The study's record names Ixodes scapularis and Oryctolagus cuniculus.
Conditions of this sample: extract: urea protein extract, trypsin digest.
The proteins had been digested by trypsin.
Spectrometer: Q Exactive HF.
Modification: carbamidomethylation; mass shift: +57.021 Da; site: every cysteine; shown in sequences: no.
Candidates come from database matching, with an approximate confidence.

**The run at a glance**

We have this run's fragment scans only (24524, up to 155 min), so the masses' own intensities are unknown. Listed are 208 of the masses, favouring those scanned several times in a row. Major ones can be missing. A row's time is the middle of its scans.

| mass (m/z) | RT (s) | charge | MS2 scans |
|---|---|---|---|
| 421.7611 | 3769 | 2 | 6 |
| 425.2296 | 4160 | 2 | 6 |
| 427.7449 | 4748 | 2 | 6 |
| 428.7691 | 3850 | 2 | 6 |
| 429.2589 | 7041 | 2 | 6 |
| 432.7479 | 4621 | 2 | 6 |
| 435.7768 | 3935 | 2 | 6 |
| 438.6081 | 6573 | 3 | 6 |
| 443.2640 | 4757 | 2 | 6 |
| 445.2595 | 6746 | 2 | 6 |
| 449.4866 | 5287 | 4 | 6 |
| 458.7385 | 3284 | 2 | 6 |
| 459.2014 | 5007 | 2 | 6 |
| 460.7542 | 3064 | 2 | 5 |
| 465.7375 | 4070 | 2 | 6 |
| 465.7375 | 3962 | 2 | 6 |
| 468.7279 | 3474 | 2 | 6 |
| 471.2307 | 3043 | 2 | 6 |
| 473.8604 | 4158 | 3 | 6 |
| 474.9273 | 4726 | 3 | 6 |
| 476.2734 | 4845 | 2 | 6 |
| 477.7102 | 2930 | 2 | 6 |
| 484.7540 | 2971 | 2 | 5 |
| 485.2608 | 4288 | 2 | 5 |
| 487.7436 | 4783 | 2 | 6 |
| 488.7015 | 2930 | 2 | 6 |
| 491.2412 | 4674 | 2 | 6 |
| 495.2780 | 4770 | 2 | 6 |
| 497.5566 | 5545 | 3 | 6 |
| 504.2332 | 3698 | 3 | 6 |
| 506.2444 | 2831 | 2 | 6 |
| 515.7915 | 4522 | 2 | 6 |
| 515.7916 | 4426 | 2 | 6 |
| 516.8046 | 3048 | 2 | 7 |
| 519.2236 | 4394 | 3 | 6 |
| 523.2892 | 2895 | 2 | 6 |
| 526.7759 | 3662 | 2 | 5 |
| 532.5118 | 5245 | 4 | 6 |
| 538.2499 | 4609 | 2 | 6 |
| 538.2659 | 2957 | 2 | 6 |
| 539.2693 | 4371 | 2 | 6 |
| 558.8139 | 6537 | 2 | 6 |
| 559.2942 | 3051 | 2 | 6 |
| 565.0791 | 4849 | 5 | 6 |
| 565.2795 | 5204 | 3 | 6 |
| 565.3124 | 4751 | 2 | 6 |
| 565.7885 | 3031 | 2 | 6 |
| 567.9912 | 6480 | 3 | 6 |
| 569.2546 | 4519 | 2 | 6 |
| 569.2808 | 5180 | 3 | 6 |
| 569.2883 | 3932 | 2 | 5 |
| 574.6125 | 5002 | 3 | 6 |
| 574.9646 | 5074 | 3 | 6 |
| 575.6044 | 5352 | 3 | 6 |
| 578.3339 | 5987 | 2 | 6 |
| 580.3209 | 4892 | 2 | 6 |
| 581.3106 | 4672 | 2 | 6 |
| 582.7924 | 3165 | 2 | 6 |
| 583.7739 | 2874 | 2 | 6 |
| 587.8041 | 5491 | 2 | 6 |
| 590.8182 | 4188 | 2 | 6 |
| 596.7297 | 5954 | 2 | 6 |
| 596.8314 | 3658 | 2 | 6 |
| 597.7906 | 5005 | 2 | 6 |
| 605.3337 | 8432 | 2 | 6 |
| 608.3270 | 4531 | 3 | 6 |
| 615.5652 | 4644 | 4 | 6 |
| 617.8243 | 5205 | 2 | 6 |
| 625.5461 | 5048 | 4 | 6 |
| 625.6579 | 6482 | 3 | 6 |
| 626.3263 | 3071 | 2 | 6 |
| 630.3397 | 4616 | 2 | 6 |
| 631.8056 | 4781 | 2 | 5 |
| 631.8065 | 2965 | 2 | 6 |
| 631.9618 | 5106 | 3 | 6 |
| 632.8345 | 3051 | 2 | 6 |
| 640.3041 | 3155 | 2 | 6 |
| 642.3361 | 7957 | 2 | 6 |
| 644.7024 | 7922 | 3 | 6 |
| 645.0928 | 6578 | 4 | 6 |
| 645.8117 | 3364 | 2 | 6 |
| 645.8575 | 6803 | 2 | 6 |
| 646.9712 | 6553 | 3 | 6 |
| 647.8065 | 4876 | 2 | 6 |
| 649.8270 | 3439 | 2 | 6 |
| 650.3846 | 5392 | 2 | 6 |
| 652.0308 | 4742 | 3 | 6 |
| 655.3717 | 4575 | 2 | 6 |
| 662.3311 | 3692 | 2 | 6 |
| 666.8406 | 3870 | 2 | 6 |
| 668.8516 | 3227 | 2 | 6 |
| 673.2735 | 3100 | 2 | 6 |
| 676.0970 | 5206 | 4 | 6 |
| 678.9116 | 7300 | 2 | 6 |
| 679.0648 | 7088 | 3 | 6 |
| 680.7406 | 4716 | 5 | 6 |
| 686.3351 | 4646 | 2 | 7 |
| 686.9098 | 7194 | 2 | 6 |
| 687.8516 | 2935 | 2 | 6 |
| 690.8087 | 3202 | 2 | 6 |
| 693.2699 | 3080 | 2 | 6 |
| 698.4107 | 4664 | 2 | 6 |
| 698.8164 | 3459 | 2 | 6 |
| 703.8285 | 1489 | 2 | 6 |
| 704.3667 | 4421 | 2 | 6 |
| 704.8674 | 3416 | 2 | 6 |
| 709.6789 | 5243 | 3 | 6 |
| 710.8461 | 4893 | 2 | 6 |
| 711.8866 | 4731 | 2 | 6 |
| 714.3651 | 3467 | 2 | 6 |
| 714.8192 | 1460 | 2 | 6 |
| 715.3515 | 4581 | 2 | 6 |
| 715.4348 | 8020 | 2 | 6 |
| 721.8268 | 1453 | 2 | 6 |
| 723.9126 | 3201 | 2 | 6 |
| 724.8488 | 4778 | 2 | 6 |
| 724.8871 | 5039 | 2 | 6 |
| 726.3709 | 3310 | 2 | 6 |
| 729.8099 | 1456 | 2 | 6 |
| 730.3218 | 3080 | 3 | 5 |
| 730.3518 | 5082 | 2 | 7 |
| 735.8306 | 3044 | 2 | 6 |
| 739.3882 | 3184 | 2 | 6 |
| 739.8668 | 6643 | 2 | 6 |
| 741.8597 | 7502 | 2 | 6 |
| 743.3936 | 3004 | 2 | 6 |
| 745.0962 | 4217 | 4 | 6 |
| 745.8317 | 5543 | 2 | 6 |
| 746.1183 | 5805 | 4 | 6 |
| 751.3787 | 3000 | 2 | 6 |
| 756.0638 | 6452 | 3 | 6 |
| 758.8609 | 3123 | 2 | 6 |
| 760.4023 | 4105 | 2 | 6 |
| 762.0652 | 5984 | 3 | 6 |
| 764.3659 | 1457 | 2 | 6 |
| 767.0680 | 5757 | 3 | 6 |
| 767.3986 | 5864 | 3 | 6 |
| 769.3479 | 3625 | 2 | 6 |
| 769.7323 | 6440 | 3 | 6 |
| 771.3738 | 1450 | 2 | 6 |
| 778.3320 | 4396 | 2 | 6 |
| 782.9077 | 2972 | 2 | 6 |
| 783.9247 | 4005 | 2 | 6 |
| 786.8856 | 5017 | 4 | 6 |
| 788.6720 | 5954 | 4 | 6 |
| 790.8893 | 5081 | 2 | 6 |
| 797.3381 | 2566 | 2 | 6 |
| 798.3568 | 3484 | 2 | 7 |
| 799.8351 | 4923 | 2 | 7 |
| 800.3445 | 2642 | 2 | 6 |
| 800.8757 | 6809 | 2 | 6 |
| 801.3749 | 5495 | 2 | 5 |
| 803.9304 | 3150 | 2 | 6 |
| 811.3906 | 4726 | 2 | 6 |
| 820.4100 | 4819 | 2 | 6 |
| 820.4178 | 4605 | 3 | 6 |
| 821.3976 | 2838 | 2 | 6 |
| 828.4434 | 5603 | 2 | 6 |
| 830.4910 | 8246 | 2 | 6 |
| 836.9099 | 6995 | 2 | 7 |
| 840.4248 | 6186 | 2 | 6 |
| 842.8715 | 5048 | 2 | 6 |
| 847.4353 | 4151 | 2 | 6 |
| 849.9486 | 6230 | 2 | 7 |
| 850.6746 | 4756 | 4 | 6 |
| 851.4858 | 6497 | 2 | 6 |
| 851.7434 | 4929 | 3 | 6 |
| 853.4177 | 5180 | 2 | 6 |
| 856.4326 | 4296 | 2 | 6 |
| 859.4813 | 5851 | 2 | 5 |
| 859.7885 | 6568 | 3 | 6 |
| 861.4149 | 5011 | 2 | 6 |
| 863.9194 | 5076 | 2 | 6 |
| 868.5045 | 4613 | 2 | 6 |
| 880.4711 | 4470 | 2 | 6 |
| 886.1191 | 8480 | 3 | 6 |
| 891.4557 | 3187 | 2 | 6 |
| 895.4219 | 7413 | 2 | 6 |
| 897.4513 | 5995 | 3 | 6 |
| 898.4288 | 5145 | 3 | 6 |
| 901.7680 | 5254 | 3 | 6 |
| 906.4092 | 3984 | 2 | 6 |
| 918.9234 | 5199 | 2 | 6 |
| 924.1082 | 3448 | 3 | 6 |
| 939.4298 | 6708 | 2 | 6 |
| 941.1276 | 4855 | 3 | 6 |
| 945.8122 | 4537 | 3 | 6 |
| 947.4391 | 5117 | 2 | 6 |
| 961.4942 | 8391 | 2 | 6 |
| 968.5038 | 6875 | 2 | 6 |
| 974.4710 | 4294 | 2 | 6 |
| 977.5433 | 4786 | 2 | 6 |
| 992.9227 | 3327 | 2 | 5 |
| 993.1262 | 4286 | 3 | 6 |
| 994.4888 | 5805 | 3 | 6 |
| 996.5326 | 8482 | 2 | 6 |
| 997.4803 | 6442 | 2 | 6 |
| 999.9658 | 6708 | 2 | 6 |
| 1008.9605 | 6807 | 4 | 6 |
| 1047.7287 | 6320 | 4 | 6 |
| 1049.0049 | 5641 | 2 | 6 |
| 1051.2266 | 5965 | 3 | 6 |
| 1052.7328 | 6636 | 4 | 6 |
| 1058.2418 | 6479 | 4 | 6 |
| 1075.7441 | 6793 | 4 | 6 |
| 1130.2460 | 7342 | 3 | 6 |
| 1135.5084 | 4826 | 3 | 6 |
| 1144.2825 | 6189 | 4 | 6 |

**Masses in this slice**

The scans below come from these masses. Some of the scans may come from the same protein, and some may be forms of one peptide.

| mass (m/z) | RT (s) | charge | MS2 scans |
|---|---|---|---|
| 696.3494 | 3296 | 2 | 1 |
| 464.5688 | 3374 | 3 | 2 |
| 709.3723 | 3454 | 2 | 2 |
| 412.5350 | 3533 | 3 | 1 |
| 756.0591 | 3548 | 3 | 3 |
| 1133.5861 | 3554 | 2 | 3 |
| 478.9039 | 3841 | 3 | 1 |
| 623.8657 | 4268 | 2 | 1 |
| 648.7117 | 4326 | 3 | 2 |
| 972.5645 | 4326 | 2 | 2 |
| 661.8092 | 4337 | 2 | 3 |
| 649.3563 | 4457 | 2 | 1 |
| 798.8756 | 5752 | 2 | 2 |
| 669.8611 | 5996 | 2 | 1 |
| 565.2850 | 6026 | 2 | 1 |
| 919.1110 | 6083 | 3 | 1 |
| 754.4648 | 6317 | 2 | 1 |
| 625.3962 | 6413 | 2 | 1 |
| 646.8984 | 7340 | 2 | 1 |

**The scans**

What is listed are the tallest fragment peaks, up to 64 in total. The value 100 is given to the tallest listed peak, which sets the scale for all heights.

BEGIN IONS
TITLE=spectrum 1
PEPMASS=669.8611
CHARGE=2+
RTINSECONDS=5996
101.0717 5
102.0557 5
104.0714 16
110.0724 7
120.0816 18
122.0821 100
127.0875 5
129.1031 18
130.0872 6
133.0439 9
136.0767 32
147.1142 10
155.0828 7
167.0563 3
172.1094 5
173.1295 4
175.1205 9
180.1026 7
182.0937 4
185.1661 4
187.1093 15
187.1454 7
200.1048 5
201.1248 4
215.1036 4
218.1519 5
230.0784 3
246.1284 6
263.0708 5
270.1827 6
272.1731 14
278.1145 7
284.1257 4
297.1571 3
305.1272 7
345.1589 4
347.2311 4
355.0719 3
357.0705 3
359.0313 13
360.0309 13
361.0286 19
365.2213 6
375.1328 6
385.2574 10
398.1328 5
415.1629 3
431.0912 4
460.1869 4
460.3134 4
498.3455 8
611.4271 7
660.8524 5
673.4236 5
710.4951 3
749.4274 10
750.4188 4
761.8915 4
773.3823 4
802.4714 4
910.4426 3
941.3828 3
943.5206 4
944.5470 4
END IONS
Peak labels: 101.0717 -> a1 | 120.0816 -> F immonium | 129.1031 -> y1-H2O | 130.0872 -> y1-NH3 | 136.0767 -> Y immonium | 147.1142 -> y1 | 172.1094 -> a2 | 182.0937 -> b2-H2O | 200.1048 -> b2 | 201.1248 -> y2-NH3 | 218.1519 -> y2 | 345.1589 -> b3-H2O | 365.2213 -> y3 | 460.1869 -> b4-NH3 | 660.8524 -> precursor-H2O++ | 749.4274 -> y7
ID: QAYNIGDLVFAK - probable, 90%
Protein: Putative hepatoma-derived growth factor-related protein 2 (A0A4D5RJR2)

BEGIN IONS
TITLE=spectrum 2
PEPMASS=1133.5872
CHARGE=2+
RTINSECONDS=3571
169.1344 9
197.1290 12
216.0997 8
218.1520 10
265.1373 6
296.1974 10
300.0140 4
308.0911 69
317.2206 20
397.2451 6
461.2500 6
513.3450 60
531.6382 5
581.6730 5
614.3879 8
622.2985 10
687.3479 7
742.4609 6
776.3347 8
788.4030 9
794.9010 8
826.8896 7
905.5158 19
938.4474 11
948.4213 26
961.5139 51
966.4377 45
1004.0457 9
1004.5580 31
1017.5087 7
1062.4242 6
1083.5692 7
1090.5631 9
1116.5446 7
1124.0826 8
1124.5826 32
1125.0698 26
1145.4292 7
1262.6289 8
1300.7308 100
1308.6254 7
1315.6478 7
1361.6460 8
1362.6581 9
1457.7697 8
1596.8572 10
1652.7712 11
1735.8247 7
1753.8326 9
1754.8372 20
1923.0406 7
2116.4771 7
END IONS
Peak labels: 169.1344 -> int. PV-CO | 197.1290 -> int. PV | 216.0997 -> b2 | 218.1520 -> y2 | 296.1974 -> int. PVV | 317.2206 -> y3 | 397.2451 -> int. TPVV | 513.3450 -> y5 | 614.3879 -> y6 | 742.4609 -> y7 | 826.8896 -> b17++ | 905.5158 -> y8 | 948.4213 -> b10-H2O | 961.5139 -> y20++ | 966.4377 -> b10 | 1017.5087 -> y21-NH3++ | 1124.5826 -> precursor-H2O++ | 1125.0698 -> precursor-NH3++ | 1300.7308 -> y13 | 1361.6460 -> b15 | 1362.6581 -> b15 M+1 | 1652.7712 -> b17 | 1735.8247 -> b18-H2O | 1753.8326 -> b18
ID: TNEPGTAASHPAGAVYQTPVVAK - probable, 90%
Protein: Cuticle protein, putative (IscW_ISCW016307, B7P5Q2)

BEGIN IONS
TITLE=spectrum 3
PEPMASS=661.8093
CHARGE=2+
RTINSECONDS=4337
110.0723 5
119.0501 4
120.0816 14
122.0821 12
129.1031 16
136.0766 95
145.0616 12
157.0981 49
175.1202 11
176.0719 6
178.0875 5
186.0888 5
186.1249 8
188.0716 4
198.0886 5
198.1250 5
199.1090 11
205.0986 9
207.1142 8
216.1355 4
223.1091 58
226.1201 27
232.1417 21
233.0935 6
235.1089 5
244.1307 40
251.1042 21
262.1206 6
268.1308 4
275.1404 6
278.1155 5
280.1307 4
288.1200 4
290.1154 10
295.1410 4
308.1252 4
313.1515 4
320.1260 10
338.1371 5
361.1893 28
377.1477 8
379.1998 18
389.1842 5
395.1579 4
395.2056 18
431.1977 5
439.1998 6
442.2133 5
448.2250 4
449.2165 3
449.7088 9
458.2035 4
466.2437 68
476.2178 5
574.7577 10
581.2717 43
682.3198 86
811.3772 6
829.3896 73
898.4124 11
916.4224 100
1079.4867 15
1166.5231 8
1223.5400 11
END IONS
Peak labels: 120.0816 -> F immonium | 129.1031 -> a2 | 136.0766 -> Y immonium | 145.0616 -> int. GS | 157.0981 -> b2 | 175.1202 -> y1 | 207.1142 -> int. SF-CO | 216.1355 -> a3 | 223.1091 -> int. SY-CO | 226.1201 -> b3-H2O | 232.1417 -> y2 | 233.0935 -> int. SY-H2O | 235.1089 -> int. SF | 244.1307 -> b3 | 251.1042 -> int. SY | 288.1200 -> int. TDA | 290.1154 -> int. GSY-H2O | 308.1252 -> int. GSY | 320.1260 -> int. SYS-H2O | 338.1371 -> int. SYS | 389.1842 -> b4-H2O | 395.1579 -> int. GSYS | 395.2056 -> y3 | 449.2165 -> y4-NH3 | 449.7088 -> y8-H2O++ | 466.2437 -> y4 | 476.2178 -> b5-H2O | 574.7577 -> y10-H2O++ | 581.2717 -> y5 | 682.3198 -> y6 | 811.3772 -> y7-H2O | 829.3896 -> y7 | 898.4124 -> y8-H2O | 916.4224 -> y8 | 1079.4867 -> y9 | 1166.5231 -> y10 | 1223.5400 -> y11
ID: VGSYSFTDAYGR - confident, 99%
Protein: Cuticle protein, putative (IscW_ISCW016307, B7P5Q2)

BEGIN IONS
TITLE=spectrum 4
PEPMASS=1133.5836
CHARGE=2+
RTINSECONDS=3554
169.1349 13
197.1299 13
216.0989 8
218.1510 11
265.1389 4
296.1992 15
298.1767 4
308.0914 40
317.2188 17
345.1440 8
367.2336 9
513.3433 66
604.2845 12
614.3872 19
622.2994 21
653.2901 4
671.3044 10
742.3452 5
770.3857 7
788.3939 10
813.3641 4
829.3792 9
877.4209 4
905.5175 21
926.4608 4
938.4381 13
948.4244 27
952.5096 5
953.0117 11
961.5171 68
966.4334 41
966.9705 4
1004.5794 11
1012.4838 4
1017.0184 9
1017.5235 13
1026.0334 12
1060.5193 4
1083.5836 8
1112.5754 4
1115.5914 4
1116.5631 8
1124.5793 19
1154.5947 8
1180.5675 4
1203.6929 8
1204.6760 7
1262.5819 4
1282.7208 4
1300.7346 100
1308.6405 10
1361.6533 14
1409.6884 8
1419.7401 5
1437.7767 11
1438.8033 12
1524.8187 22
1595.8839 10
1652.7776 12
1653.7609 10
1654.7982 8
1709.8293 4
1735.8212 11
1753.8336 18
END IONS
The same precursor as scan 2 and at about the same time. Recurring here: that scan's b18, y2, y3, y5, y6, y8, y13 and y20++.
Peak labels: 169.1349 -> int. PV-CO | 197.1299 -> int. PV | 216.0989 -> b2 | 218.1510 -> y2 | 296.1992 -> int. PVV | 298.1767 -> int. TPV | 317.2188 -> y3 | 345.1440 -> b3 | 367.2336 -> int. PVVA | 513.3433 -> y5 | 614.3872 -> y6 | 653.2901 -> b7-H2O | 671.3044 -> b7 | 742.3452 -> b8 | 829.3792 -> b9 | 877.4209 -> b18++ | 905.5175 -> y8 | 938.4381 -> a10 | 948.4244 -> b10-H2O | 952.5096 -> y20-H2O++ | 953.0117 -> y20-NH3++ | 961.5171 -> y20++ | 966.4334 -> b10 | 966.9705 -> b20-NH3++ | 1004.5794 -> y9 | 1017.0184 -> y21-H2O++ | 1017.5235 -> y21-NH3++ | 1026.0334 -> y21++ | 1060.5193 -> b22++ | 1115.5914 -> y11-NH3 | 1124.5793 -> precursor-H2O++ | 1203.6929 -> y12 | 1262.5819 -> b14 | 1282.7208 -> y13-H2O | 1300.7346 -> y13 | 1361.6533 -> b15 | 1437.7767 -> y14 | 1524.8187 -> y15 | 1595.8839 -> y16 | 1652.7776 -> b17 | 1735.8212 -> b18-H2O | 1753.8336 -> b18
ID: TNEPGTAASHPAGAVYQTPVVAK - confident, 99%
Protein: Cuticle protein, putative (IscW_ISCW016307, B7P5Q2)

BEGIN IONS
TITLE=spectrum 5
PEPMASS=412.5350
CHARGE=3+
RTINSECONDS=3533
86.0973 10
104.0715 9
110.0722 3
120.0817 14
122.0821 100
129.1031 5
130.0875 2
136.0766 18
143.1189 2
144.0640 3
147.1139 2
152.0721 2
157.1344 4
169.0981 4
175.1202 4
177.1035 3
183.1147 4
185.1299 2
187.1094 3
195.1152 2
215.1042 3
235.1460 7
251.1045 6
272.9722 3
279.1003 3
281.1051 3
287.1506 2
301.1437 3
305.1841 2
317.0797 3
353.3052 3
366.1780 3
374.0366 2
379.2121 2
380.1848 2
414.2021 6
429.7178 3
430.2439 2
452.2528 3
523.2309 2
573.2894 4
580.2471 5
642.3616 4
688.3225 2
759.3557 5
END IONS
Peak labels: 110.0722 -> H immonium | 120.0817 -> F immonium | 136.0766 -> Y immonium | 175.1202 -> y1 | 187.1094 -> a2 | 215.1042 -> b2 | 287.1506 -> y5++ | 379.2121 -> y3 | 380.1848 -> y7++ | 429.7178 -> y8++ | 573.2894 -> y5 | 688.3225 -> y6 | 759.3557 -> y7
ID: VDYVADGHGFR - confident, 99%
Protein: Cuticle protein, putative (IscW_ISCW016307, B7P5Q2)

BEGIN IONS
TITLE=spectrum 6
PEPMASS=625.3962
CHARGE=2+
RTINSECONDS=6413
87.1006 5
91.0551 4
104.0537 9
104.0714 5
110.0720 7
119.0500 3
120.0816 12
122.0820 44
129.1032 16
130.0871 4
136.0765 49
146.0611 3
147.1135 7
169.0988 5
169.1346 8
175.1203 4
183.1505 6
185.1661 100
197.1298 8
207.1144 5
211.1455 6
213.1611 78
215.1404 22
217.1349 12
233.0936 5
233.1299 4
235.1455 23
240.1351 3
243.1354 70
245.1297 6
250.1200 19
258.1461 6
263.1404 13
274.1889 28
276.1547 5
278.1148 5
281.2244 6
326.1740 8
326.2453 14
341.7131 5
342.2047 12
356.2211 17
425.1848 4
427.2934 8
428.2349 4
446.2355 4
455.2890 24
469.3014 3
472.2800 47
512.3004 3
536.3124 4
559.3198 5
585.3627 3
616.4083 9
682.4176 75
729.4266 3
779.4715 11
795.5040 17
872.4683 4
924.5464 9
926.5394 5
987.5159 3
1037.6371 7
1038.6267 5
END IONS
Peak labels: 129.1032 -> y1-H2O | 130.0871 -> y1-NH3 | 147.1135 -> y1 | 169.1346 -> int. PV-CO | 183.1505 -> int. IP-CO | 185.1661 -> a2 | 197.1298 -> int. PV | 211.1455 -> int. IP | 213.1611 -> b2 | 215.1404 -> int. IE-CO | 243.1354 -> int. IE | 258.1461 -> y2-H2O | 276.1547 -> y2 | 326.1740 -> int. PVE | 326.2453 -> b3 | 341.7131 -> y6++ | 342.2047 -> int. VIE | 356.2211 -> int. IEI | 427.2934 -> a4 | 455.2890 -> b4 | 472.2800 -> y4 | 536.3124 -> int. PLPVE | 585.3627 -> y5 | 682.4176 -> y6 | 795.5040 -> y7 | 924.5464 -> y8 | 1037.6371 -> y9
ID: LVIEIPLPVEK - confident, 99%
Protein: Heat shock protein 20.5, putative (8032367, B7PWF5)
Probable co-eluting peptide: YPVLFHMEEGIIGDVR (3+, m/z 625.66): 175.1203 -> y1 | 274.1889 -> y2 | 446.2355 -> y4 | 559.3198 -> y5 | 729.4266 -> y7 | 987.5159 -> y9

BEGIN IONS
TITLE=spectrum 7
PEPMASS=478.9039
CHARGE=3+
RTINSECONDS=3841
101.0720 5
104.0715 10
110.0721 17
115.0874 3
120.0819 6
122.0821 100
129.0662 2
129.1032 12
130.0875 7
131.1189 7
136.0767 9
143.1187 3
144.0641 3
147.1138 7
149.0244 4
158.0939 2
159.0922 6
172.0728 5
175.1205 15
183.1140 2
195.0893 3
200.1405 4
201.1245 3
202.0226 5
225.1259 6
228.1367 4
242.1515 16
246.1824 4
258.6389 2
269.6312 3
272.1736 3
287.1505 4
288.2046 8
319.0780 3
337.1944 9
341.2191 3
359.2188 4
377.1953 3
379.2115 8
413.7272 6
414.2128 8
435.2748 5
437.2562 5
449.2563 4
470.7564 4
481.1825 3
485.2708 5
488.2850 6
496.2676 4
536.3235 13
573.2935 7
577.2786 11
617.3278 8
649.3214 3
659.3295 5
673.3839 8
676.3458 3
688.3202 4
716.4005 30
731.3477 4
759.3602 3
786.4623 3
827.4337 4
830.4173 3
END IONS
Against scan 5, this peptide measures about 199.11 Da heavier. Recurring here: scan 5's y1, y3, y5, y5++, y6 and y7. Moved by the same mass: scan 5's b2 to 414.2128 (b3 here).
Peak labels: 110.0721 -> H immonium | 120.0819 -> F immonium | 136.0767 -> Y immonium | 158.0939 -> y1-NH3 | 175.1205 -> y1 | 258.6389 -> y4++ | 287.1505 -> y5++ | 379.2115 -> y3 | 414.2128 -> b3 | 573.2935 -> y5 | 577.2786 -> b4 | 676.3458 -> b5 | 688.3202 -> y6 | 759.3602 -> y7
ID: (+43.01)-RVDYVADGHGFR - probable, 85%
Protein: Cuticle protein, putative (IscW_ISCW016307, B7P5Q2)

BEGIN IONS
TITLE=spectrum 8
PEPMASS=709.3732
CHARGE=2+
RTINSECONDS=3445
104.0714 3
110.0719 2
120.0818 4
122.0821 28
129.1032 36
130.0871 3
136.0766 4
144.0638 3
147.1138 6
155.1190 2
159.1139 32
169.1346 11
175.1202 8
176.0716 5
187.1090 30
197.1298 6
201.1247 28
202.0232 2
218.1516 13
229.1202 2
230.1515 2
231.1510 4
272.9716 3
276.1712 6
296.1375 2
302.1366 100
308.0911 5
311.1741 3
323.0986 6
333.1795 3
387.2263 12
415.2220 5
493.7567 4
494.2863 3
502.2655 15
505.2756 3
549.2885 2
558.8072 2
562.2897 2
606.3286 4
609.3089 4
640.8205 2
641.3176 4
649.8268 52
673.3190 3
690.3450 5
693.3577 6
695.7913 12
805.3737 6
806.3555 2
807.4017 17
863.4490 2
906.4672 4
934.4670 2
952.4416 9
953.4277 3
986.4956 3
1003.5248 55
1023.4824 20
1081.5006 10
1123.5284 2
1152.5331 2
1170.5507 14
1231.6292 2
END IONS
Peak labels: 159.1139 -> a2 | 169.1346 -> int. PV-CO | 175.1202 -> y1 | 187.1090 -> b2 | 197.1298 -> int. PV | 201.1247 -> int. DI-CO | 229.1202 -> int. DI | 276.1712 -> y2 | 302.1366 -> b3 | 311.1741 -> int. PVN | 387.2263 -> a4 | 415.2220 -> b4 | 493.7567 -> y9-NH3++ | 502.2655 -> y9++ | 505.2756 -> y4 | 558.8072 -> y10++ | 606.3286 -> y5 | 693.3577 -> y6 | 807.4017 -> y7 | 906.4672 -> y8 | 986.4956 -> y9-NH3 | 1003.5248 -> y9 | 1231.6292 -> y11
ID: SVDIPVNSTTQTR - confident, 99%
Protein: Heat shock protein 20.5, putative (8032367, B7PWF5)

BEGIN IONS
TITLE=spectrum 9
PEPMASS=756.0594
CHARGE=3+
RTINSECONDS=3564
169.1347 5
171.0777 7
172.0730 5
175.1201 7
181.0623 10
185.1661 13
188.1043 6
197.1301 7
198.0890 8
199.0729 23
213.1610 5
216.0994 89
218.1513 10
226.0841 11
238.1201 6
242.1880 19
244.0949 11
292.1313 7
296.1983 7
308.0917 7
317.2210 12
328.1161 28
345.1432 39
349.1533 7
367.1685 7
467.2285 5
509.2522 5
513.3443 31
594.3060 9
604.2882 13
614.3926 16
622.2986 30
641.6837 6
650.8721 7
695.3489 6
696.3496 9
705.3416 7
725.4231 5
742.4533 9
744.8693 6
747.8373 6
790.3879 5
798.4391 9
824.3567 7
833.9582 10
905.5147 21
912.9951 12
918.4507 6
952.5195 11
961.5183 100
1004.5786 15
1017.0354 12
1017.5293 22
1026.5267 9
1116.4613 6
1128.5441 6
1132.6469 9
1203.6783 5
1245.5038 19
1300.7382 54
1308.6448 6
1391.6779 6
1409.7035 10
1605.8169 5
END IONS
The same neutral mass as scan 2, at another charge and at about the same time. Recurring here: scan 2's y2, y3, y5, y6, y7, y8, y13 and y20++.
Peak labels: 169.1347 -> int. PV-CO | 188.1043 -> a2 | 197.1301 -> int. PV | 198.0890 -> b2-H2O | 199.0729 -> b2-NH3 | 216.0994 -> b2 | 218.1513 -> y2 | 226.0841 -> int. NE-H2O | 244.0949 -> int. NE | 292.1313 -> int. YQ | 296.1983 -> int. PVV | 317.2210 -> y3 | 328.1161 -> b3-NH3 | 345.1432 -> b3 | 513.3443 -> y5 | 614.3926 -> y6 | 650.8721 -> y13++ | 725.4231 -> y7-NH3 | 742.4533 -> y7 | 798.4391 -> y16++ | 833.9582 -> y17++ | 905.5147 -> y8 | 912.9951 -> y19++ | 952.5195 -> y20-H2O++ | 961.5183 -> y20++ | 1004.5786 -> y9 | 1017.0354 -> y21-H2O++ | 1017.5293 -> y21-NH3++ | 1132.6469 -> y11 | 1203.6783 -> y12 | 1300.7382 -> y13
ID: TNEPGTAASHPAGAVYQTPVVAK - confident, 99%
Protein: Cuticle protein, putative (IscW_ISCW016307, B7P5Q2)

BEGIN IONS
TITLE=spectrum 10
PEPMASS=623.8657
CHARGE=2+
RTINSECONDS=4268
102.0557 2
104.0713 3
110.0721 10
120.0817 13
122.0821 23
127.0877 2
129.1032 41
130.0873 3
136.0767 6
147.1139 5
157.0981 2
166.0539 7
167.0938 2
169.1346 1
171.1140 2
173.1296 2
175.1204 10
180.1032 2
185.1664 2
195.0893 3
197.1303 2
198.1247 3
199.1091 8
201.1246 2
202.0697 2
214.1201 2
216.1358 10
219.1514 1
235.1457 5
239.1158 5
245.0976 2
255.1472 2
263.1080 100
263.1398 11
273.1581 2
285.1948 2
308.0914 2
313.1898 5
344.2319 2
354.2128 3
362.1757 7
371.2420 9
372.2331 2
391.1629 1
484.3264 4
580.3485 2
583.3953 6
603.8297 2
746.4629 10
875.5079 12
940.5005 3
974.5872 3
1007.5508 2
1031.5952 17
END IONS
Peak labels: 102.0557 -> E immonium | 136.0767 -> Y immonium | 175.1204 -> y1 | 198.1247 -> b2-H2O | 199.1091 -> b2-NH3 | 216.1358 -> b2 | 255.1472 -> b3-H2O | 273.1581 -> b3 | 285.1948 -> int. KGV | 354.2128 -> b4-H2O | 371.2420 -> y3 | 484.3264 -> y4 | 580.3485 -> y10++ | 583.3953 -> y5 | 746.4629 -> y6 | 875.5079 -> y7 | 1031.5952 -> y9
ID: SKGVEYVIPVR - confident, 99%
Protein: Heat shock protein 20.5, putative (8032367, B7PWF5)

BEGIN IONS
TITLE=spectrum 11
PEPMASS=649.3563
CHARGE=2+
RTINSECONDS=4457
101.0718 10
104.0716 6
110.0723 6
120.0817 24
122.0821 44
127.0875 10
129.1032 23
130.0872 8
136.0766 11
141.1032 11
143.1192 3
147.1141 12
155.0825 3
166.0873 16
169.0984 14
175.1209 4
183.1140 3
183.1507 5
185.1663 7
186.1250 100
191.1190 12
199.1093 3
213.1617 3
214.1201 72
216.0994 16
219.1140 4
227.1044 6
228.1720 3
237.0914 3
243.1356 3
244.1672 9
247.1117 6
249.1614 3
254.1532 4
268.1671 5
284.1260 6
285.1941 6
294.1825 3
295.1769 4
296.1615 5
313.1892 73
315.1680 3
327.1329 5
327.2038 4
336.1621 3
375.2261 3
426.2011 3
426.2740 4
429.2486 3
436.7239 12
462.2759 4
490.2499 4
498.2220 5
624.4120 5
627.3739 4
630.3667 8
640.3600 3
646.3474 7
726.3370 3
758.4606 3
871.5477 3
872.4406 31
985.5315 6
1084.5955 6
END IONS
Peak labels: 129.1032 -> y1-H2O | 130.0872 -> y1-NH3 | 147.1141 -> y1 | 185.1663 -> int. VL-CO | 186.1250 -> a2 | 199.1093 -> int. PE-CO | 213.1617 -> int. VL | 214.1201 -> b2 | 227.1044 -> int. PE | 284.1260 -> int. PEG | 285.1941 -> a3 | 295.1769 -> b3-H2O | 296.1615 -> b3-NH3 | 313.1892 -> b3 | 375.2261 -> y3 | 426.2740 -> b4 | 436.7239 -> y8++ | 490.2499 -> y4 | 498.2220 -> int. PEGVD | 646.3474 -> y6 | 872.4406 -> y8 | 985.5315 -> y9 | 1084.5955 -> y10
ID: NVVLPEGVDVEK - confident, 99%
Protein: Heat shock protein 20.5, putative (8032367, B7PWF5)

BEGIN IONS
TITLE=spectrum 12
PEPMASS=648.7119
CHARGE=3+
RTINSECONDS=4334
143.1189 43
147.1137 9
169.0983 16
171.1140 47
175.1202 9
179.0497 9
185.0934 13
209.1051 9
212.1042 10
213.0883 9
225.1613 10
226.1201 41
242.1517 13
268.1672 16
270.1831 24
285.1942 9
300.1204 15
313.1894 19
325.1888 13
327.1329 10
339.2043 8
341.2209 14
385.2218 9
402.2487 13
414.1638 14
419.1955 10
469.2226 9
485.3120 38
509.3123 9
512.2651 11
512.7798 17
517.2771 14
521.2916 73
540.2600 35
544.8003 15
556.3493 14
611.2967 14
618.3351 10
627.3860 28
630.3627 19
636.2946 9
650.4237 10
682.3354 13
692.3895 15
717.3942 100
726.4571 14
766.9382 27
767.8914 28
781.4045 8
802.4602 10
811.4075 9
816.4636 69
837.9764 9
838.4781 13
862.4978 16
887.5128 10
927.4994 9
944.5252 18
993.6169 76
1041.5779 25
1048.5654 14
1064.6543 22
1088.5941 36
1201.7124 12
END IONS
Peak labels: 143.1189 -> a2 | 147.1137 -> y1 | 171.1140 -> b2 | 242.1517 -> int. VAA | 268.1672 -> int. PAV | 270.1831 -> b3 | 339.2043 -> int. VAAP | 341.2209 -> b4 | 469.2226 -> int. PAYH | 485.3120 -> y5 | 509.3123 -> b6 | 540.2600 -> int. PAYHA | 556.3493 -> y6 | 627.3860 -> y7 | 726.4571 -> y8 | 766.9382 -> y16++ | 802.4602 -> y17++ | 837.9764 -> y18++ | 838.4781 -> y18++ M+1 | 887.5128 -> y19++ | 993.6169 -> y11 | 1048.5654 -> b11 | 1064.6543 -> y12 | 1201.7124 -> y13
ID: AVVAAPAYHAPAVVAAPAVAK - confident, 99%
Protein: Cuticle protein, putative (IscW_ISCW016307, B7P5Q2)

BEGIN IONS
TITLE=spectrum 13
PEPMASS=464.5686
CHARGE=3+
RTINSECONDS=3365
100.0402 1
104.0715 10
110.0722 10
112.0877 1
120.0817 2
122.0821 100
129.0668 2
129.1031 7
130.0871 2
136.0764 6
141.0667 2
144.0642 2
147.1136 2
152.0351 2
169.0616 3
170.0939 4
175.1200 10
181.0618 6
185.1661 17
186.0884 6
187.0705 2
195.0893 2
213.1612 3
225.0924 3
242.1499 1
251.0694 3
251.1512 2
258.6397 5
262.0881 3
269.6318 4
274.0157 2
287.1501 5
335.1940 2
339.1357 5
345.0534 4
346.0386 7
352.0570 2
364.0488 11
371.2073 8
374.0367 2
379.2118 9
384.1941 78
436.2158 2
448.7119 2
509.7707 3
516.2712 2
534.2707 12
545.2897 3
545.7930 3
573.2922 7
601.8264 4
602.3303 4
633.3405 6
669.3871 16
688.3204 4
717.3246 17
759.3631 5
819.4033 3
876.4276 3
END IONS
Against scan 7, this peptide measures about 43.01 Da lighter. Recurring here: scan 7's y1, y3, y4++, y5, y5++, y6 and y7. Shifted by that mass: that scan's b3 to 371.2073, b4 to 534.2707, b5 to 633.3405.
Peak labels: 110.0722 -> H immonium | 112.0877 -> R-NH3 immonium | 120.0817 -> F immonium | 136.0764 -> Y immonium | 175.1200 -> y1 | 258.6397 -> y4++ | 287.1501 -> y5++ | 371.2073 -> b3 | 379.2118 -> y3 | 516.2712 -> y4 | 534.2707 -> b4 | 573.2922 -> y5 | 633.3405 -> b5 | 688.3204 -> y6 | 759.3631 -> y7 | 819.4033 -> b7 | 876.4276 -> b8
ID: RVDYVADGHGFR - confident, 99%
Protein: Cuticle protein, putative (IscW_ISCW016307, B7P5Q2)

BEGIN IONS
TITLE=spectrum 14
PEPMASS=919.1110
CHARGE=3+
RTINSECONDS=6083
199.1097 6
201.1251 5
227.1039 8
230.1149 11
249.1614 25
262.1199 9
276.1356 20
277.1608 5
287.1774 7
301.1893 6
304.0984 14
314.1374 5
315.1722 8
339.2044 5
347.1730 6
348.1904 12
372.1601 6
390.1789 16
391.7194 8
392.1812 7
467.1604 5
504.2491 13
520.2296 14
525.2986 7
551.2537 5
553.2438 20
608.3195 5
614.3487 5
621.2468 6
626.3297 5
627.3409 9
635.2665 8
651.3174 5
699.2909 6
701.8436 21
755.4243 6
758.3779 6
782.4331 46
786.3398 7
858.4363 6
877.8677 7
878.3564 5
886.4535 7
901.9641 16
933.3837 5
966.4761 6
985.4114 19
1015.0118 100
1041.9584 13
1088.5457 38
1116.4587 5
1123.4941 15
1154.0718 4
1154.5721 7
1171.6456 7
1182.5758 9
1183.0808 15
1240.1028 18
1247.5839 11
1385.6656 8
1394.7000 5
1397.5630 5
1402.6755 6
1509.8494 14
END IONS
Peak labels: 199.1097 -> int. PE-CO | 201.1251 -> int. SL | 227.1039 -> int. PE | 249.1614 -> a2 | 277.1608 -> b2 | 304.0984 -> int. DGM | 314.1374 -> int. PES | 391.7194 -> y7++ | 392.1812 -> b3 | 627.3409 -> int. PESSLL | 701.8436 -> y13++ | 758.3779 -> y14++ | 782.4331 -> y7 | 858.4363 -> y16++ | 901.9641 -> y17++ | 966.4761 -> y18++ | 1015.0118 -> y19++ | 1088.5457 -> y20++ | 1154.0718 -> y21++ | 1154.5721 -> y21++ M+1 | 1182.5758 -> y22++ | 1183.0808 -> y22++ M+1 | 1240.1028 -> y23++ | 1385.6656 -> y13-NH3 | 1402.6755 -> y13
ID: YLDGMFPESSLLPSSAYN(+0.98)GAPRPER - probable, 90%
Protein: Heat shock protein 20.5, putative (8032367, B7PWF5)

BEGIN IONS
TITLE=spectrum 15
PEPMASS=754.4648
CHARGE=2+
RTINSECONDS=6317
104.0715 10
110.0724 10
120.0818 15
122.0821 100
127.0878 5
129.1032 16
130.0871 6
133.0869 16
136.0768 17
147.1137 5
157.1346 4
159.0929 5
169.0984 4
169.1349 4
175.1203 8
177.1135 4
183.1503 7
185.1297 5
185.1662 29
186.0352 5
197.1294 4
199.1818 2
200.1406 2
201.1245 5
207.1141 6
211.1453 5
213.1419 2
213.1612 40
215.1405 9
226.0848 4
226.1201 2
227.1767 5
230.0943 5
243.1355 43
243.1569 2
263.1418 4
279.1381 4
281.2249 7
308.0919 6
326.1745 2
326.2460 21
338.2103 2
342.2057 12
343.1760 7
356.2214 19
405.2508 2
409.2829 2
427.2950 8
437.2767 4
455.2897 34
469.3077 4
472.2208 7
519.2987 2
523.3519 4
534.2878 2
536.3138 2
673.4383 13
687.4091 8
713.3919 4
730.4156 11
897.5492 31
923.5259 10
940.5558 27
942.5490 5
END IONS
Relative to scan 6, the neutral mass is about 258.14 Da heavier. Recurring here: that scan's b2, b3, b4 and y1. Shifted by that mass: scan 6's y2 to 534.2878 (y4 here), y4 to 730.4156 (y6 here), y6 to 940.5558 (y8 here).
Peak labels: 129.1032 -> y1-H2O | 130.0871 -> y1-NH3 | 147.1137 -> y1 | 185.1662 -> a2 | 213.1612 -> b2 | 326.1745 -> int. PVE | 326.2460 -> b3 | 338.2103 -> int. IEI-H2O | 342.2057 -> int. VIE | 356.2214 -> int. IEI | 405.2508 -> y3 | 427.2950 -> a4 | 437.2767 -> b4-H2O | 455.2897 -> b4 | 534.2878 -> y4 | 536.3138 -> int. PLPVE | 713.3919 -> y6-NH3 | 730.4156 -> y6 | 923.5259 -> y8-NH3 | 940.5558 -> y8
ID: LVIEIPLPVEK(+43.01)SK - probable, 90%
Protein: Heat shock protein 20.5, putative (8032367, B7PWF5)

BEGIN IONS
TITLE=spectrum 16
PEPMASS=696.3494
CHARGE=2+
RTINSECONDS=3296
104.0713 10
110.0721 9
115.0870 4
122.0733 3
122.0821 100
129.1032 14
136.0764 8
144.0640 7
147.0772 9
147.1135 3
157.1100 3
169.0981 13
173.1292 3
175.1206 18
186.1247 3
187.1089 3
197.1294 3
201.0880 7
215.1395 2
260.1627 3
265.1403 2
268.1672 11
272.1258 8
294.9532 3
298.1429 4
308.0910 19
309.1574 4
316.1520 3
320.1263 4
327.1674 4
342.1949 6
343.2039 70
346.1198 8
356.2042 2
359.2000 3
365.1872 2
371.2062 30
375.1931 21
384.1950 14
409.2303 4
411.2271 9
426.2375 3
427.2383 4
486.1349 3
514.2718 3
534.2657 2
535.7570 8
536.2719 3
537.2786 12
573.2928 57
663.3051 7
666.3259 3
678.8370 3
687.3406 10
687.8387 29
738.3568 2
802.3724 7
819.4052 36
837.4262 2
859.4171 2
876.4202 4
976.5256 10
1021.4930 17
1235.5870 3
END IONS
Same neutral mass as scan 13, in a different charge state. Recurring here: scan 13's b3, b4, b7, b8, y1 and y5.
Peak labels: 110.0721 -> H immonium | 136.0764 -> Y immonium | 157.1100 -> y1-H2O | 175.1206 -> y1 | 371.2062 -> b3 | 534.2657 -> b4 | 535.7570 -> b10++ | 573.2928 -> y5 | 687.3406 -> precursor-H2O++ | 687.8387 -> precursor-NH3++ | 802.3724 -> b7-NH3 | 819.4052 -> b7 | 876.4202 -> b8 | 1021.4930 -> y9 | 1235.5870 -> y11
ID: RVDYVADGHGFR - confident, 99%
Protein: Cuticle protein, putative (IscW_ISCW016307, B7P5Q2)

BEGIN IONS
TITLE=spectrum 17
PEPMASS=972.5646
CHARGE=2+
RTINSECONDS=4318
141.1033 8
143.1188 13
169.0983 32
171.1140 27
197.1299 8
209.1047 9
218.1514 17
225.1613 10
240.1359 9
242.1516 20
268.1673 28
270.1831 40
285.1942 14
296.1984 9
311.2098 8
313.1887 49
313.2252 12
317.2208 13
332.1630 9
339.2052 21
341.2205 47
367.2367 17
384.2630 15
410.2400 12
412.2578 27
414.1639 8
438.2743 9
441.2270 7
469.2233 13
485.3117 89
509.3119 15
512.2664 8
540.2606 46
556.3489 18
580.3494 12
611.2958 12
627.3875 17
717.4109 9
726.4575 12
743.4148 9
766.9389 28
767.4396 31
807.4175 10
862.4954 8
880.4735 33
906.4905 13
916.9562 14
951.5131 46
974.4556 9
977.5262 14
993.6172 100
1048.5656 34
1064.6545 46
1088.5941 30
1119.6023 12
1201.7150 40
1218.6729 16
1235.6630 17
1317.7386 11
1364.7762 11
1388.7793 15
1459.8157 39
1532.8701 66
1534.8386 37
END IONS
The same neutral mass as scan 12, at another charge and at about the same time. The peaks in common include that scan's y5, y6, y7, y8, y11, y12, y13 and y16++.
Peak labels: 141.1033 -> int. AP-CO | 143.1188 -> a2 | 169.0983 -> int. AP | 171.1140 -> b2 | 209.1047 -> int. HA | 218.1514 -> y2 | 240.1359 -> int. AAP | 242.1516 -> int. VAA | 268.1673 -> int. PAV | 270.1831 -> b3 | 313.2252 -> a4 | 317.2208 -> y3 | 332.1630 -> int. PAY | 339.2052 -> int. VAAP | 341.2205 -> b4 | 367.2367 -> int. PAVV | 384.2630 -> a5 | 412.2578 -> b5 | 438.2743 -> int. PAVVA | 469.2233 -> int. PAYH | 485.3117 -> y5 | 509.3119 -> b6 | 540.2606 -> int. PAYHA | 556.3489 -> y6 | 580.3494 -> b7 | 627.3875 -> y7 | 726.4575 -> y8 | 743.4148 -> b8 | 766.9389 -> y16++ | 767.4396 -> y16++ M+1 | 880.4735 -> b9 | 951.5131 -> b10 | 993.6172 -> y11 | 1048.5656 -> b11 | 1064.6545 -> y12 | 1119.6023 -> b12 | 1201.7150 -> y13 | 1218.6729 -> b13 | 1317.7386 -> b14 | 1364.7762 -> y14 | 1388.7793 -> b15 | 1459.8157 -> b16 | 1532.8701 -> y16
ID: AVVAAPAYHAPAVVAAPAVAK - confident, 99%
Protein: Cuticle protein, putative (IscW_ISCW016307, B7P5Q2)

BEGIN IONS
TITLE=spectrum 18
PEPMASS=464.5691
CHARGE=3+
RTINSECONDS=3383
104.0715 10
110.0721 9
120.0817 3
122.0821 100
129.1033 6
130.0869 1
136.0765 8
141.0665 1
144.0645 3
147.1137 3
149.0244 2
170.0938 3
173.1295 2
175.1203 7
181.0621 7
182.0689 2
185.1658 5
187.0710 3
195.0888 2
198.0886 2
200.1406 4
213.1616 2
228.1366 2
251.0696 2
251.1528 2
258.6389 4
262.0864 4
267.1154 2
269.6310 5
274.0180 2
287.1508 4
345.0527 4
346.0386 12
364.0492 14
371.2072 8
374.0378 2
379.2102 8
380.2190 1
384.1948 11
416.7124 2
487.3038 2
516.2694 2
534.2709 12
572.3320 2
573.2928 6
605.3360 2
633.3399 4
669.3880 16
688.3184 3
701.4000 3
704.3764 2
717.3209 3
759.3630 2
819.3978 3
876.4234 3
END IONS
The same neutral mass as scan 16, at another charge. The peaks in common include scan 16's b3, b4, b7, b8, y1 and y5.
Peak labels: 110.0721 -> H immonium | 120.0817 -> F immonium | 136.0765 -> Y immonium | 175.1203 -> y1 | 258.6389 -> y4++ | 287.1508 -> y5++ | 371.2072 -> b3 | 379.2102 -> y3 | 516.2694 -> y4 | 534.2709 -> b4 | 573.2928 -> y5 | 633.3399 -> b5 | 688.3184 -> y6 | 704.3764 -> b6 | 759.3630 -> y7 | 819.3978 -> b7 | 876.4234 -> b8
ID: RVDYVADGHGFR - confident, 99%
Protein: Cuticle protein, putative (IscW_ISCW016307, B7P5Q2)

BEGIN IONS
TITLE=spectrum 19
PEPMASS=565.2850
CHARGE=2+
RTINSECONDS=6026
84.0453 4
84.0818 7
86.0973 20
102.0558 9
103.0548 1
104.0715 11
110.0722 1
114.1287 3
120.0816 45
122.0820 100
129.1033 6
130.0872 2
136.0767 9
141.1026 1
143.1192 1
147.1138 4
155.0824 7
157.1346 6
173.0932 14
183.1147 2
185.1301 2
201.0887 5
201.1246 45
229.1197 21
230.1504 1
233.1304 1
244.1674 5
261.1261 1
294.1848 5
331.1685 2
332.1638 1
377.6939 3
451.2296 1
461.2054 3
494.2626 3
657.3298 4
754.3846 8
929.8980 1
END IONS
Peak labels: 84.0453 -> E-H2O immonium | 84.0818 -> K-NH3 immonium | 86.0973 -> L/I immonium | 102.0558 -> E immonium | 120.0816 -> F immonium | 129.1033 -> y1-H2O | 130.0872 -> y1-NH3 | 136.0767 -> Y immonium | 147.1138 -> y1 | 173.0932 -> int. AE-CO | 201.0887 -> int. AE | 201.1246 -> a2 | 229.1197 -> b2 | 233.1304 -> int. PY-CO | 261.1261 -> int. PY | 294.1848 -> y2 | 332.1638 -> int. PYA | 377.6939 -> y6++ | 451.2296 -> y7++ | 461.2054 -> int. PYAE | 494.2626 -> y4 | 657.3298 -> y5 | 754.3846 -> y6
ID: DLFPYAEFK - probable, 95%
Protein: Putative hepatoma-derived growth factor-related protein 2 (A0A4D5RJR2)

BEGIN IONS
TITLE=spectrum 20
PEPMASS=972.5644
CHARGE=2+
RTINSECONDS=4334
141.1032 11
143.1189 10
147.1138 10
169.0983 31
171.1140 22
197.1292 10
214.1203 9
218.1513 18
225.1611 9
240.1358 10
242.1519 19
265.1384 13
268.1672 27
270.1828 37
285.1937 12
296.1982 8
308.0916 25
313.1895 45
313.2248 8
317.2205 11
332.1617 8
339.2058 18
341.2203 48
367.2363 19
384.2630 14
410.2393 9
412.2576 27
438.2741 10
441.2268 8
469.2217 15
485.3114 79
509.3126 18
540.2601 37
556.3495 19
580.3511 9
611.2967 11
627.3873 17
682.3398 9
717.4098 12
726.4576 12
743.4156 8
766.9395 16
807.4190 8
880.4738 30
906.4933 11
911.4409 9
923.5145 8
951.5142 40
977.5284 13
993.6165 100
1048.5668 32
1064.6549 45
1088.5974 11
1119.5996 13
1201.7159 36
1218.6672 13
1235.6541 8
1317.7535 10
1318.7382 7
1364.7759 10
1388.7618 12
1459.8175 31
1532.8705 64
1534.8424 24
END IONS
Same neutral mass as scan 12, in a different charge state and at about the same time. Shared peaks include that scan's y5, y6, y7, y8, y11, y12, y13 and y16++.
Peak labels: 141.1032 -> int. AP-CO | 143.1189 -> a2 | 147.1138 -> y1 | 169.0983 -> int. AP | 171.1140 -> b2 | 218.1513 -> y2 | 240.1358 -> int. AAP | 242.1519 -> int. VAA | 268.1672 -> int. PAV | 270.1828 -> b3 | 313.2248 -> a4 | 317.2205 -> y3 | 332.1617 -> int. PAY | 339.2058 -> int. VAAP | 341.2203 -> b4 | 367.2363 -> int. PAVV | 384.2630 -> a5 | 412.2576 -> b5 | 438.2741 -> int. PAVVA | 469.2217 -> int. PAYH | 485.3114 -> y5 | 509.3126 -> b6 | 540.2601 -> int. PAYHA | 556.3495 -> y6 | 580.3511 -> b7 | 627.3873 -> y7 | 726.4576 -> y8 | 743.4156 -> b8 | 766.9395 -> y16++ | 880.4738 -> b9 | 923.5145 -> a10 | 951.5142 -> b10 | 993.6165 -> y11 | 1048.5668 -> b11 | 1064.6549 -> y12 | 1119.5996 -> b12 | 1201.7159 -> y13 | 1218.6672 -> b13 | 1364.7759 -> y14 | 1459.8175 -> b16 | 1532.8705 -> y16
ID: AVVAAPAYHAPAVVAAPAVAK - confident, 99%
Protein: Cuticle protein, putative (IscW_ISCW016307, B7P5Q2)

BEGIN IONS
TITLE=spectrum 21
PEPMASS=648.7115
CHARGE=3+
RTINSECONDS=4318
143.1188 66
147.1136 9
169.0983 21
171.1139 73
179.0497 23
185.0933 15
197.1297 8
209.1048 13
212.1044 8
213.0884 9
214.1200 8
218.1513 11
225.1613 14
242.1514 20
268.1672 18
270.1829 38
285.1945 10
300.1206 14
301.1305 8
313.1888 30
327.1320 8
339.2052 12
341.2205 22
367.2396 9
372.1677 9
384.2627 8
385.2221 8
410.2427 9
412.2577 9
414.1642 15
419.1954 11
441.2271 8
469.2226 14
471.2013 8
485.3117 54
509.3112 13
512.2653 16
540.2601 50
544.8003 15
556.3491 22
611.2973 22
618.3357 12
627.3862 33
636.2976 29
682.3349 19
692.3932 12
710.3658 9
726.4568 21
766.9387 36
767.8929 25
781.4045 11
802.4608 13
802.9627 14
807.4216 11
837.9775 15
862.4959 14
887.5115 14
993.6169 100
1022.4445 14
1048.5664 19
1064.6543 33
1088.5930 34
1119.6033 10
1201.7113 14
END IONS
Same precursor as scan 12 and at about the same time. The peaks in common include scan 12's y8, y11, y12, y13, y16++, y17++, y18++ and y19++.
Peak labels: 143.1188 -> a2 | 147.1136 -> y1 | 169.0983 -> int. AP | 171.1139 -> b2 | 209.1048 -> int. HA | 218.1513 -> y2 | 242.1514 -> int. VAA | 268.1672 -> int. PAV | 270.1829 -> b3 | 301.1305 -> int. YH | 339.2052 -> int. VAAP | 341.2205 -> b4 | 367.2396 -> int. PAVV | 372.1677 -> int. AYH | 384.2627 -> a5 | 412.2577 -> b5 | 469.2226 -> int. PAYH | 485.3117 -> y5 | 509.3112 -> b6 | 540.2601 -> int. PAYHA | 556.3491 -> y6 | 627.3862 -> y7 | 726.4568 -> y8 | 766.9387 -> y16++ | 802.4608 -> y17++ | 802.9627 -> y17++ M+1 | 837.9775 -> y18++ | 887.5115 -> y19++ | 993.6169 -> y11 | 1048.5664 -> b11 | 1064.6543 -> y12 | 1119.6033 -> b12 | 1201.7113 -> y13
ID: AVVAAPAYHAPAVVAAPAVAK - confident, 99%
Protein: Cuticle protein, putative (IscW_ISCW016307, B7P5Q2)

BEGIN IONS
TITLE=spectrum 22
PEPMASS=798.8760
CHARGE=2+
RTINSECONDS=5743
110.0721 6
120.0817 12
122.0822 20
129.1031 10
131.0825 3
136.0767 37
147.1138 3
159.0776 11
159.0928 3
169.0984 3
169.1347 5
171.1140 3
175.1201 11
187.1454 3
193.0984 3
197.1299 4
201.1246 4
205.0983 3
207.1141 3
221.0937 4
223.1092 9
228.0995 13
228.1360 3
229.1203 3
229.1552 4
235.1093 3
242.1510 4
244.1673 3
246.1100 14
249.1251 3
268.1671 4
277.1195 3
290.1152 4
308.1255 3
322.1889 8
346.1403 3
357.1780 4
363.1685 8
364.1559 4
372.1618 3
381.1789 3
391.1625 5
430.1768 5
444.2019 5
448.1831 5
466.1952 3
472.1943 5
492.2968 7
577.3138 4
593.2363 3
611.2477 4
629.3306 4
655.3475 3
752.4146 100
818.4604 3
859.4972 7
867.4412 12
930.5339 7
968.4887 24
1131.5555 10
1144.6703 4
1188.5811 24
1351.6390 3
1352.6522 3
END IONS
Peak labels: 120.0817 -> F immonium | 131.0825 -> a2 | 136.0767 -> Y immonium | 159.0776 -> b2 | 171.1140 -> int. GL | 175.1201 -> y1 | 193.0984 -> int. YG-CO | 221.0937 -> int. YG | 228.0995 -> b3-H2O | 246.1100 -> b3 | 290.1152 -> int. GSY-H2O | 308.1255 -> int. GSY | 322.1889 -> y2 | 391.1625 -> b4-H2O | 448.1831 -> b5-H2O | 466.1952 -> b5 | 492.2968 -> y4 | 611.2477 -> b6-H2O | 752.4146 -> y6 | 867.4412 -> y7 | 968.4887 -> y8 | 1131.5555 -> y9 | 1188.5811 -> y10 | 1351.6390 -> y11 | 1352.6522 -> y11 M+1
ID: TGSYGYTDPYGLFR - likely, 75%

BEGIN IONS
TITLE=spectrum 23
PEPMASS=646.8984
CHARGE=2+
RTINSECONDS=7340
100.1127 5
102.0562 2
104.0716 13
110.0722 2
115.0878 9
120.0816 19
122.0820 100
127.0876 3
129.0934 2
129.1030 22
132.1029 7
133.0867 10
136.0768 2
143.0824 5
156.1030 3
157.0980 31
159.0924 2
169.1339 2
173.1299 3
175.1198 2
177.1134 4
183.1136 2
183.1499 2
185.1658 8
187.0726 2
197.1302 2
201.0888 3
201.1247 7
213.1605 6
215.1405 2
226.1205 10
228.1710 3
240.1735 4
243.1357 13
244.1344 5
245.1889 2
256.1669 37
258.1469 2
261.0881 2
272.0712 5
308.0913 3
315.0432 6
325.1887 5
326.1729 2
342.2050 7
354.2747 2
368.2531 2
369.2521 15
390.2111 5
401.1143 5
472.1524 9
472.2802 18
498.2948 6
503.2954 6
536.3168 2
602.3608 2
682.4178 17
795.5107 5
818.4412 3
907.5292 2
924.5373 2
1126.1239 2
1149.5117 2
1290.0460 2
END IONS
Compared with scan 6, this peptide measures about 43.00 Da heavier. Recurring here: scan 6's y4, y6 and y8. Shifted by that mass: that scan's b2 to 256.1669, b3 to 369.2521, b4 to 498.2948.
Peak labels: 102.0562 -> E immonium | 129.1030 -> a1 | 157.0980 -> b1 | 228.1710 -> a2 | 256.1669 -> b2 | 258.1469 -> y2-H2O | 326.1729 -> int. PVE | 342.2050 -> int. VIE | 369.2521 -> b3 | 472.2802 -> y4 | 498.2948 -> b4 | 682.4178 -> y6 | 924.5373 -> y8
ID: (+43.01)-LVIEIPLPVEK - probable, 90%
Protein: Heat shock protein 20.5, putative (8032367, B7PWF5)

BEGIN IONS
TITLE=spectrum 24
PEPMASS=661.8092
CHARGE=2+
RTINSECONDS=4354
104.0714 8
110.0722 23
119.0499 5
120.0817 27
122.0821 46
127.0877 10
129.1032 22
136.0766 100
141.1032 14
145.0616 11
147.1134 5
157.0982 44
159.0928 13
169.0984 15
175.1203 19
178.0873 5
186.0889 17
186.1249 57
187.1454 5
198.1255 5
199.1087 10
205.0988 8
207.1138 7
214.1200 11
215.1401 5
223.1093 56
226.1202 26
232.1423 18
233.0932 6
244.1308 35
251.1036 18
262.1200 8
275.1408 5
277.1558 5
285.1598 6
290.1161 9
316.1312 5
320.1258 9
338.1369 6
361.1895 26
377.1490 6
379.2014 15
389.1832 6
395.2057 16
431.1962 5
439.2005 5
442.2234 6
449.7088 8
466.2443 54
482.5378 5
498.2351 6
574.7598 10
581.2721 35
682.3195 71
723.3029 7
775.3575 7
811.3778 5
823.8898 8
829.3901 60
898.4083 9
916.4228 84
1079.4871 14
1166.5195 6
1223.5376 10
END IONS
Same precursor as scan 3 and at about the same time. The peaks in common include that scan's y4, y5, y6, y7, y8, y9, y10 and y11.
Peak labels: 120.0817 -> F immonium | 129.1032 -> a2 | 136.0766 -> Y immonium | 145.0616 -> int. GS | 157.0982 -> b2 | 175.1203 -> y1 | 223.1093 -> int. SY-CO | 226.1202 -> b3-H2O | 232.1423 -> y2 | 233.0932 -> int. SY-H2O | 244.1308 -> b3 | 251.1036 -> int. SY | 320.1258 -> int. SYS-H2O | 338.1369 -> int. SYS | 389.1832 -> b4-H2O | 395.2057 -> y3 | 449.7088 -> y8-H2O++ | 466.2443 -> y4 | 574.7598 -> y10-H2O++ | 581.2721 -> y5 | 682.3195 -> y6 | 811.3778 -> y7-H2O | 829.3901 -> y7 | 898.4083 -> y8-H2O | 916.4228 -> y8 | 1079.4871 -> y9 | 1166.5195 -> y10 | 1223.5376 -> y11
ID: VGSYSFTDAYGR - confident, 99%
Protein: Cuticle protein, putative (IscW_ISCW016307, B7P5Q2)

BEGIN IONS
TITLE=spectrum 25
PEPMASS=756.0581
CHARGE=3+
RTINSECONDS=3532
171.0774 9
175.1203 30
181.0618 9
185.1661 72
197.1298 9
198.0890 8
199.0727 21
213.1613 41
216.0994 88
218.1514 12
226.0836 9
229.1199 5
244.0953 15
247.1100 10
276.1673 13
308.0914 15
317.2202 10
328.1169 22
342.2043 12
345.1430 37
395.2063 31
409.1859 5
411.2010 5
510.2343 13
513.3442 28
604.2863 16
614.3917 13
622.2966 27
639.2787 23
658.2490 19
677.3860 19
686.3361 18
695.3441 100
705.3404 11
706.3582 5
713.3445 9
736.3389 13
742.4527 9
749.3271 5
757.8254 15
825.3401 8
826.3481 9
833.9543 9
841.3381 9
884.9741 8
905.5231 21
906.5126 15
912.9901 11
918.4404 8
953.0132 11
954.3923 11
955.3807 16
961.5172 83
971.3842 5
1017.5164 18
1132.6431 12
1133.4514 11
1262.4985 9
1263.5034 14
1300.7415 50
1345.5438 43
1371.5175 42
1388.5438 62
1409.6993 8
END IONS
The same neutral mass as scan 4, in a different charge state and at about the same time. Shared peaks include scan 4's b3, y2, y3, y5, y6, y8, y13 and y20++.
Peak labels: 198.0890 -> b2-H2O | 199.0727 -> b2-NH3 | 216.0994 -> b2 | 218.1514 -> y2 | 317.2202 -> y3 | 328.1169 -> b3-NH3 | 345.1430 -> b3 | 513.3442 -> y5 | 614.3917 -> y6 | 742.4527 -> y7 | 833.9543 -> y17++ | 905.5231 -> y8 | 912.9901 -> y19++ | 961.5172 -> y20++ | 1017.5164 -> y21-NH3++ | 1132.6431 -> y11 | 1300.7415 -> y13
ID: TNEPGTAASHPAGAVYQTPVVAK - confident, 99%
Protein: Cuticle protein, putative (IscW_ISCW016307, B7P5Q2)

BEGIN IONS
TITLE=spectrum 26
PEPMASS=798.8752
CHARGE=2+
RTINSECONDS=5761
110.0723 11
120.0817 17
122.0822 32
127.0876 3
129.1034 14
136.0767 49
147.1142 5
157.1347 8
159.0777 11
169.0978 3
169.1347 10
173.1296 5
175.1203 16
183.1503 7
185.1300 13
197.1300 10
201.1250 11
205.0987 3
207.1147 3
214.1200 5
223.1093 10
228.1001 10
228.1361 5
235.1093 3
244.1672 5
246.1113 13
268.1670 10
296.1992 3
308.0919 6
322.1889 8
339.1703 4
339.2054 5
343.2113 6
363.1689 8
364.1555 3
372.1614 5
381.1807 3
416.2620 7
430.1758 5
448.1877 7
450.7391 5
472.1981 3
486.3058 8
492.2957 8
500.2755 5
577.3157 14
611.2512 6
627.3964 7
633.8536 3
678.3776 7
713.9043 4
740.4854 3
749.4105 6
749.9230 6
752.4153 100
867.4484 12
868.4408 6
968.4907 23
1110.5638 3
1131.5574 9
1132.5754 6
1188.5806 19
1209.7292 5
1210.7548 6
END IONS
Peak labels: 120.0817 -> F immonium | 136.0767 -> Y immonium | 159.0777 -> b2 | 175.1203 -> y1 | 228.1001 -> b3-H2O | 246.1113 -> b3 | 322.1889 -> y2 | 448.1877 -> b5-H2O | 492.2957 -> y4 | 611.2512 -> b6-H2O | 752.4153 -> y6 | 867.4484 -> y7 | 968.4907 -> y8 | 1131.5574 -> y9 | 1188.5806 -> y10
ID: TGSYGYTDPYGLFR - likely, 75%

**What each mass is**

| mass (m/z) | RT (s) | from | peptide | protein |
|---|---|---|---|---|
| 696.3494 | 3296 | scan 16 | RVDYVADGHGFR | Cuticle protein, putative (B7P5Q2) |
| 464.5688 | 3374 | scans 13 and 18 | RVDYVADGHGFR | Cuticle protein, putative (B7P5Q2) |
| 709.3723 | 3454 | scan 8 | SVDIPVNSTTQTR | Heat shock protein 20.5, putative (B7PWF5) |
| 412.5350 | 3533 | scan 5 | VDYVADGHGFR | Cuticle protein, putative (B7P5Q2) |
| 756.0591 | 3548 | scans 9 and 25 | TNEPGTAASHPAGAVYQTPVVAK | Cuticle protein, putative (B7P5Q2) |
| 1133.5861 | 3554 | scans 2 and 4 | TNEPGTAASHPAGAVYQTPVVAK | Cuticle protein, putative (B7P5Q2) |
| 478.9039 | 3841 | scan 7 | (+43.01)-RVDYVADGHGFR | Cuticle protein, putative (B7P5Q2) |
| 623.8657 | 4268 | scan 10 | SKGVEYVIPVR | Heat shock protein 20.5, putative (B7PWF5) |
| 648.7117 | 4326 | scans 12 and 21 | AVVAAPAYHAPAVVAAPAVAK | Cuticle protein, putative (B7P5Q2) |
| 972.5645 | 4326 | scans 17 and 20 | AVVAAPAYHAPAVVAAPAVAK | Cuticle protein, putative (B7P5Q2) |
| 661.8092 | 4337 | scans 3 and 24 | VGSYSFTDAYGR | Cuticle protein, putative (B7P5Q2) |
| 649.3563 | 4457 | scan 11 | NVVLPEGVDVEK | Heat shock protein 20.5, putative (B7PWF5) |
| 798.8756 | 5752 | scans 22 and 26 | TGSYGYTDPYGLFR (uncertain) | - |
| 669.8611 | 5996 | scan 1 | QAYNIGDLVFAK | Putative hepatoma-derived growth factor-related protein 2 (A0A4D5RJR2) |
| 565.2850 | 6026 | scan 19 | DLFPYAEFK | Putative hepatoma-derived growth factor-related protein 2 (A0A4D5RJR2) |
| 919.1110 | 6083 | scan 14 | YLDGMFPESSLLPSSAYN(+0.98)GAPRPER | Heat shock protein 20.5, putative (B7PWF5) |
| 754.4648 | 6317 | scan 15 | LVIEIPLPVEK(+43.01)SK | Heat shock protein 20.5, putative (B7PWF5) |
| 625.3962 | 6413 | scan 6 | LVIEIPLPVEK | Heat shock protein 20.5, putative (B7PWF5) |
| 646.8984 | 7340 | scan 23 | (+43.01)-LVIEIPLPVEK | Heat shock protein 20.5, putative (B7PWF5) |

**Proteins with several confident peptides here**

- Scans 1 and 19: 2 peptides of Putative hepatoma-derived growth factor-related protein 2 (A0A4D5RJR2). These scans cover residues 30-41 and 84-92 of its 685 residues.
- Scans 2, 3, 4, 5, 7, 9, 12, 13, 16, 17, 18, 20, 21, 24 and 25: 5 peptides of Cuticle protein, putative (IscW_ISCW016307, B7P5Q2). These scans cover residues 36-47, 50-61 and 66-109 of its 149 residues.
- Scans 6, 8, 10, 11, 14, 15 and 23: 6 peptides of Heat shock protein 20.5, putative (8032367, B7PWF5). These scans cover residues 4-16, 51-75, 139-150 and 161-182 of its 203 residues.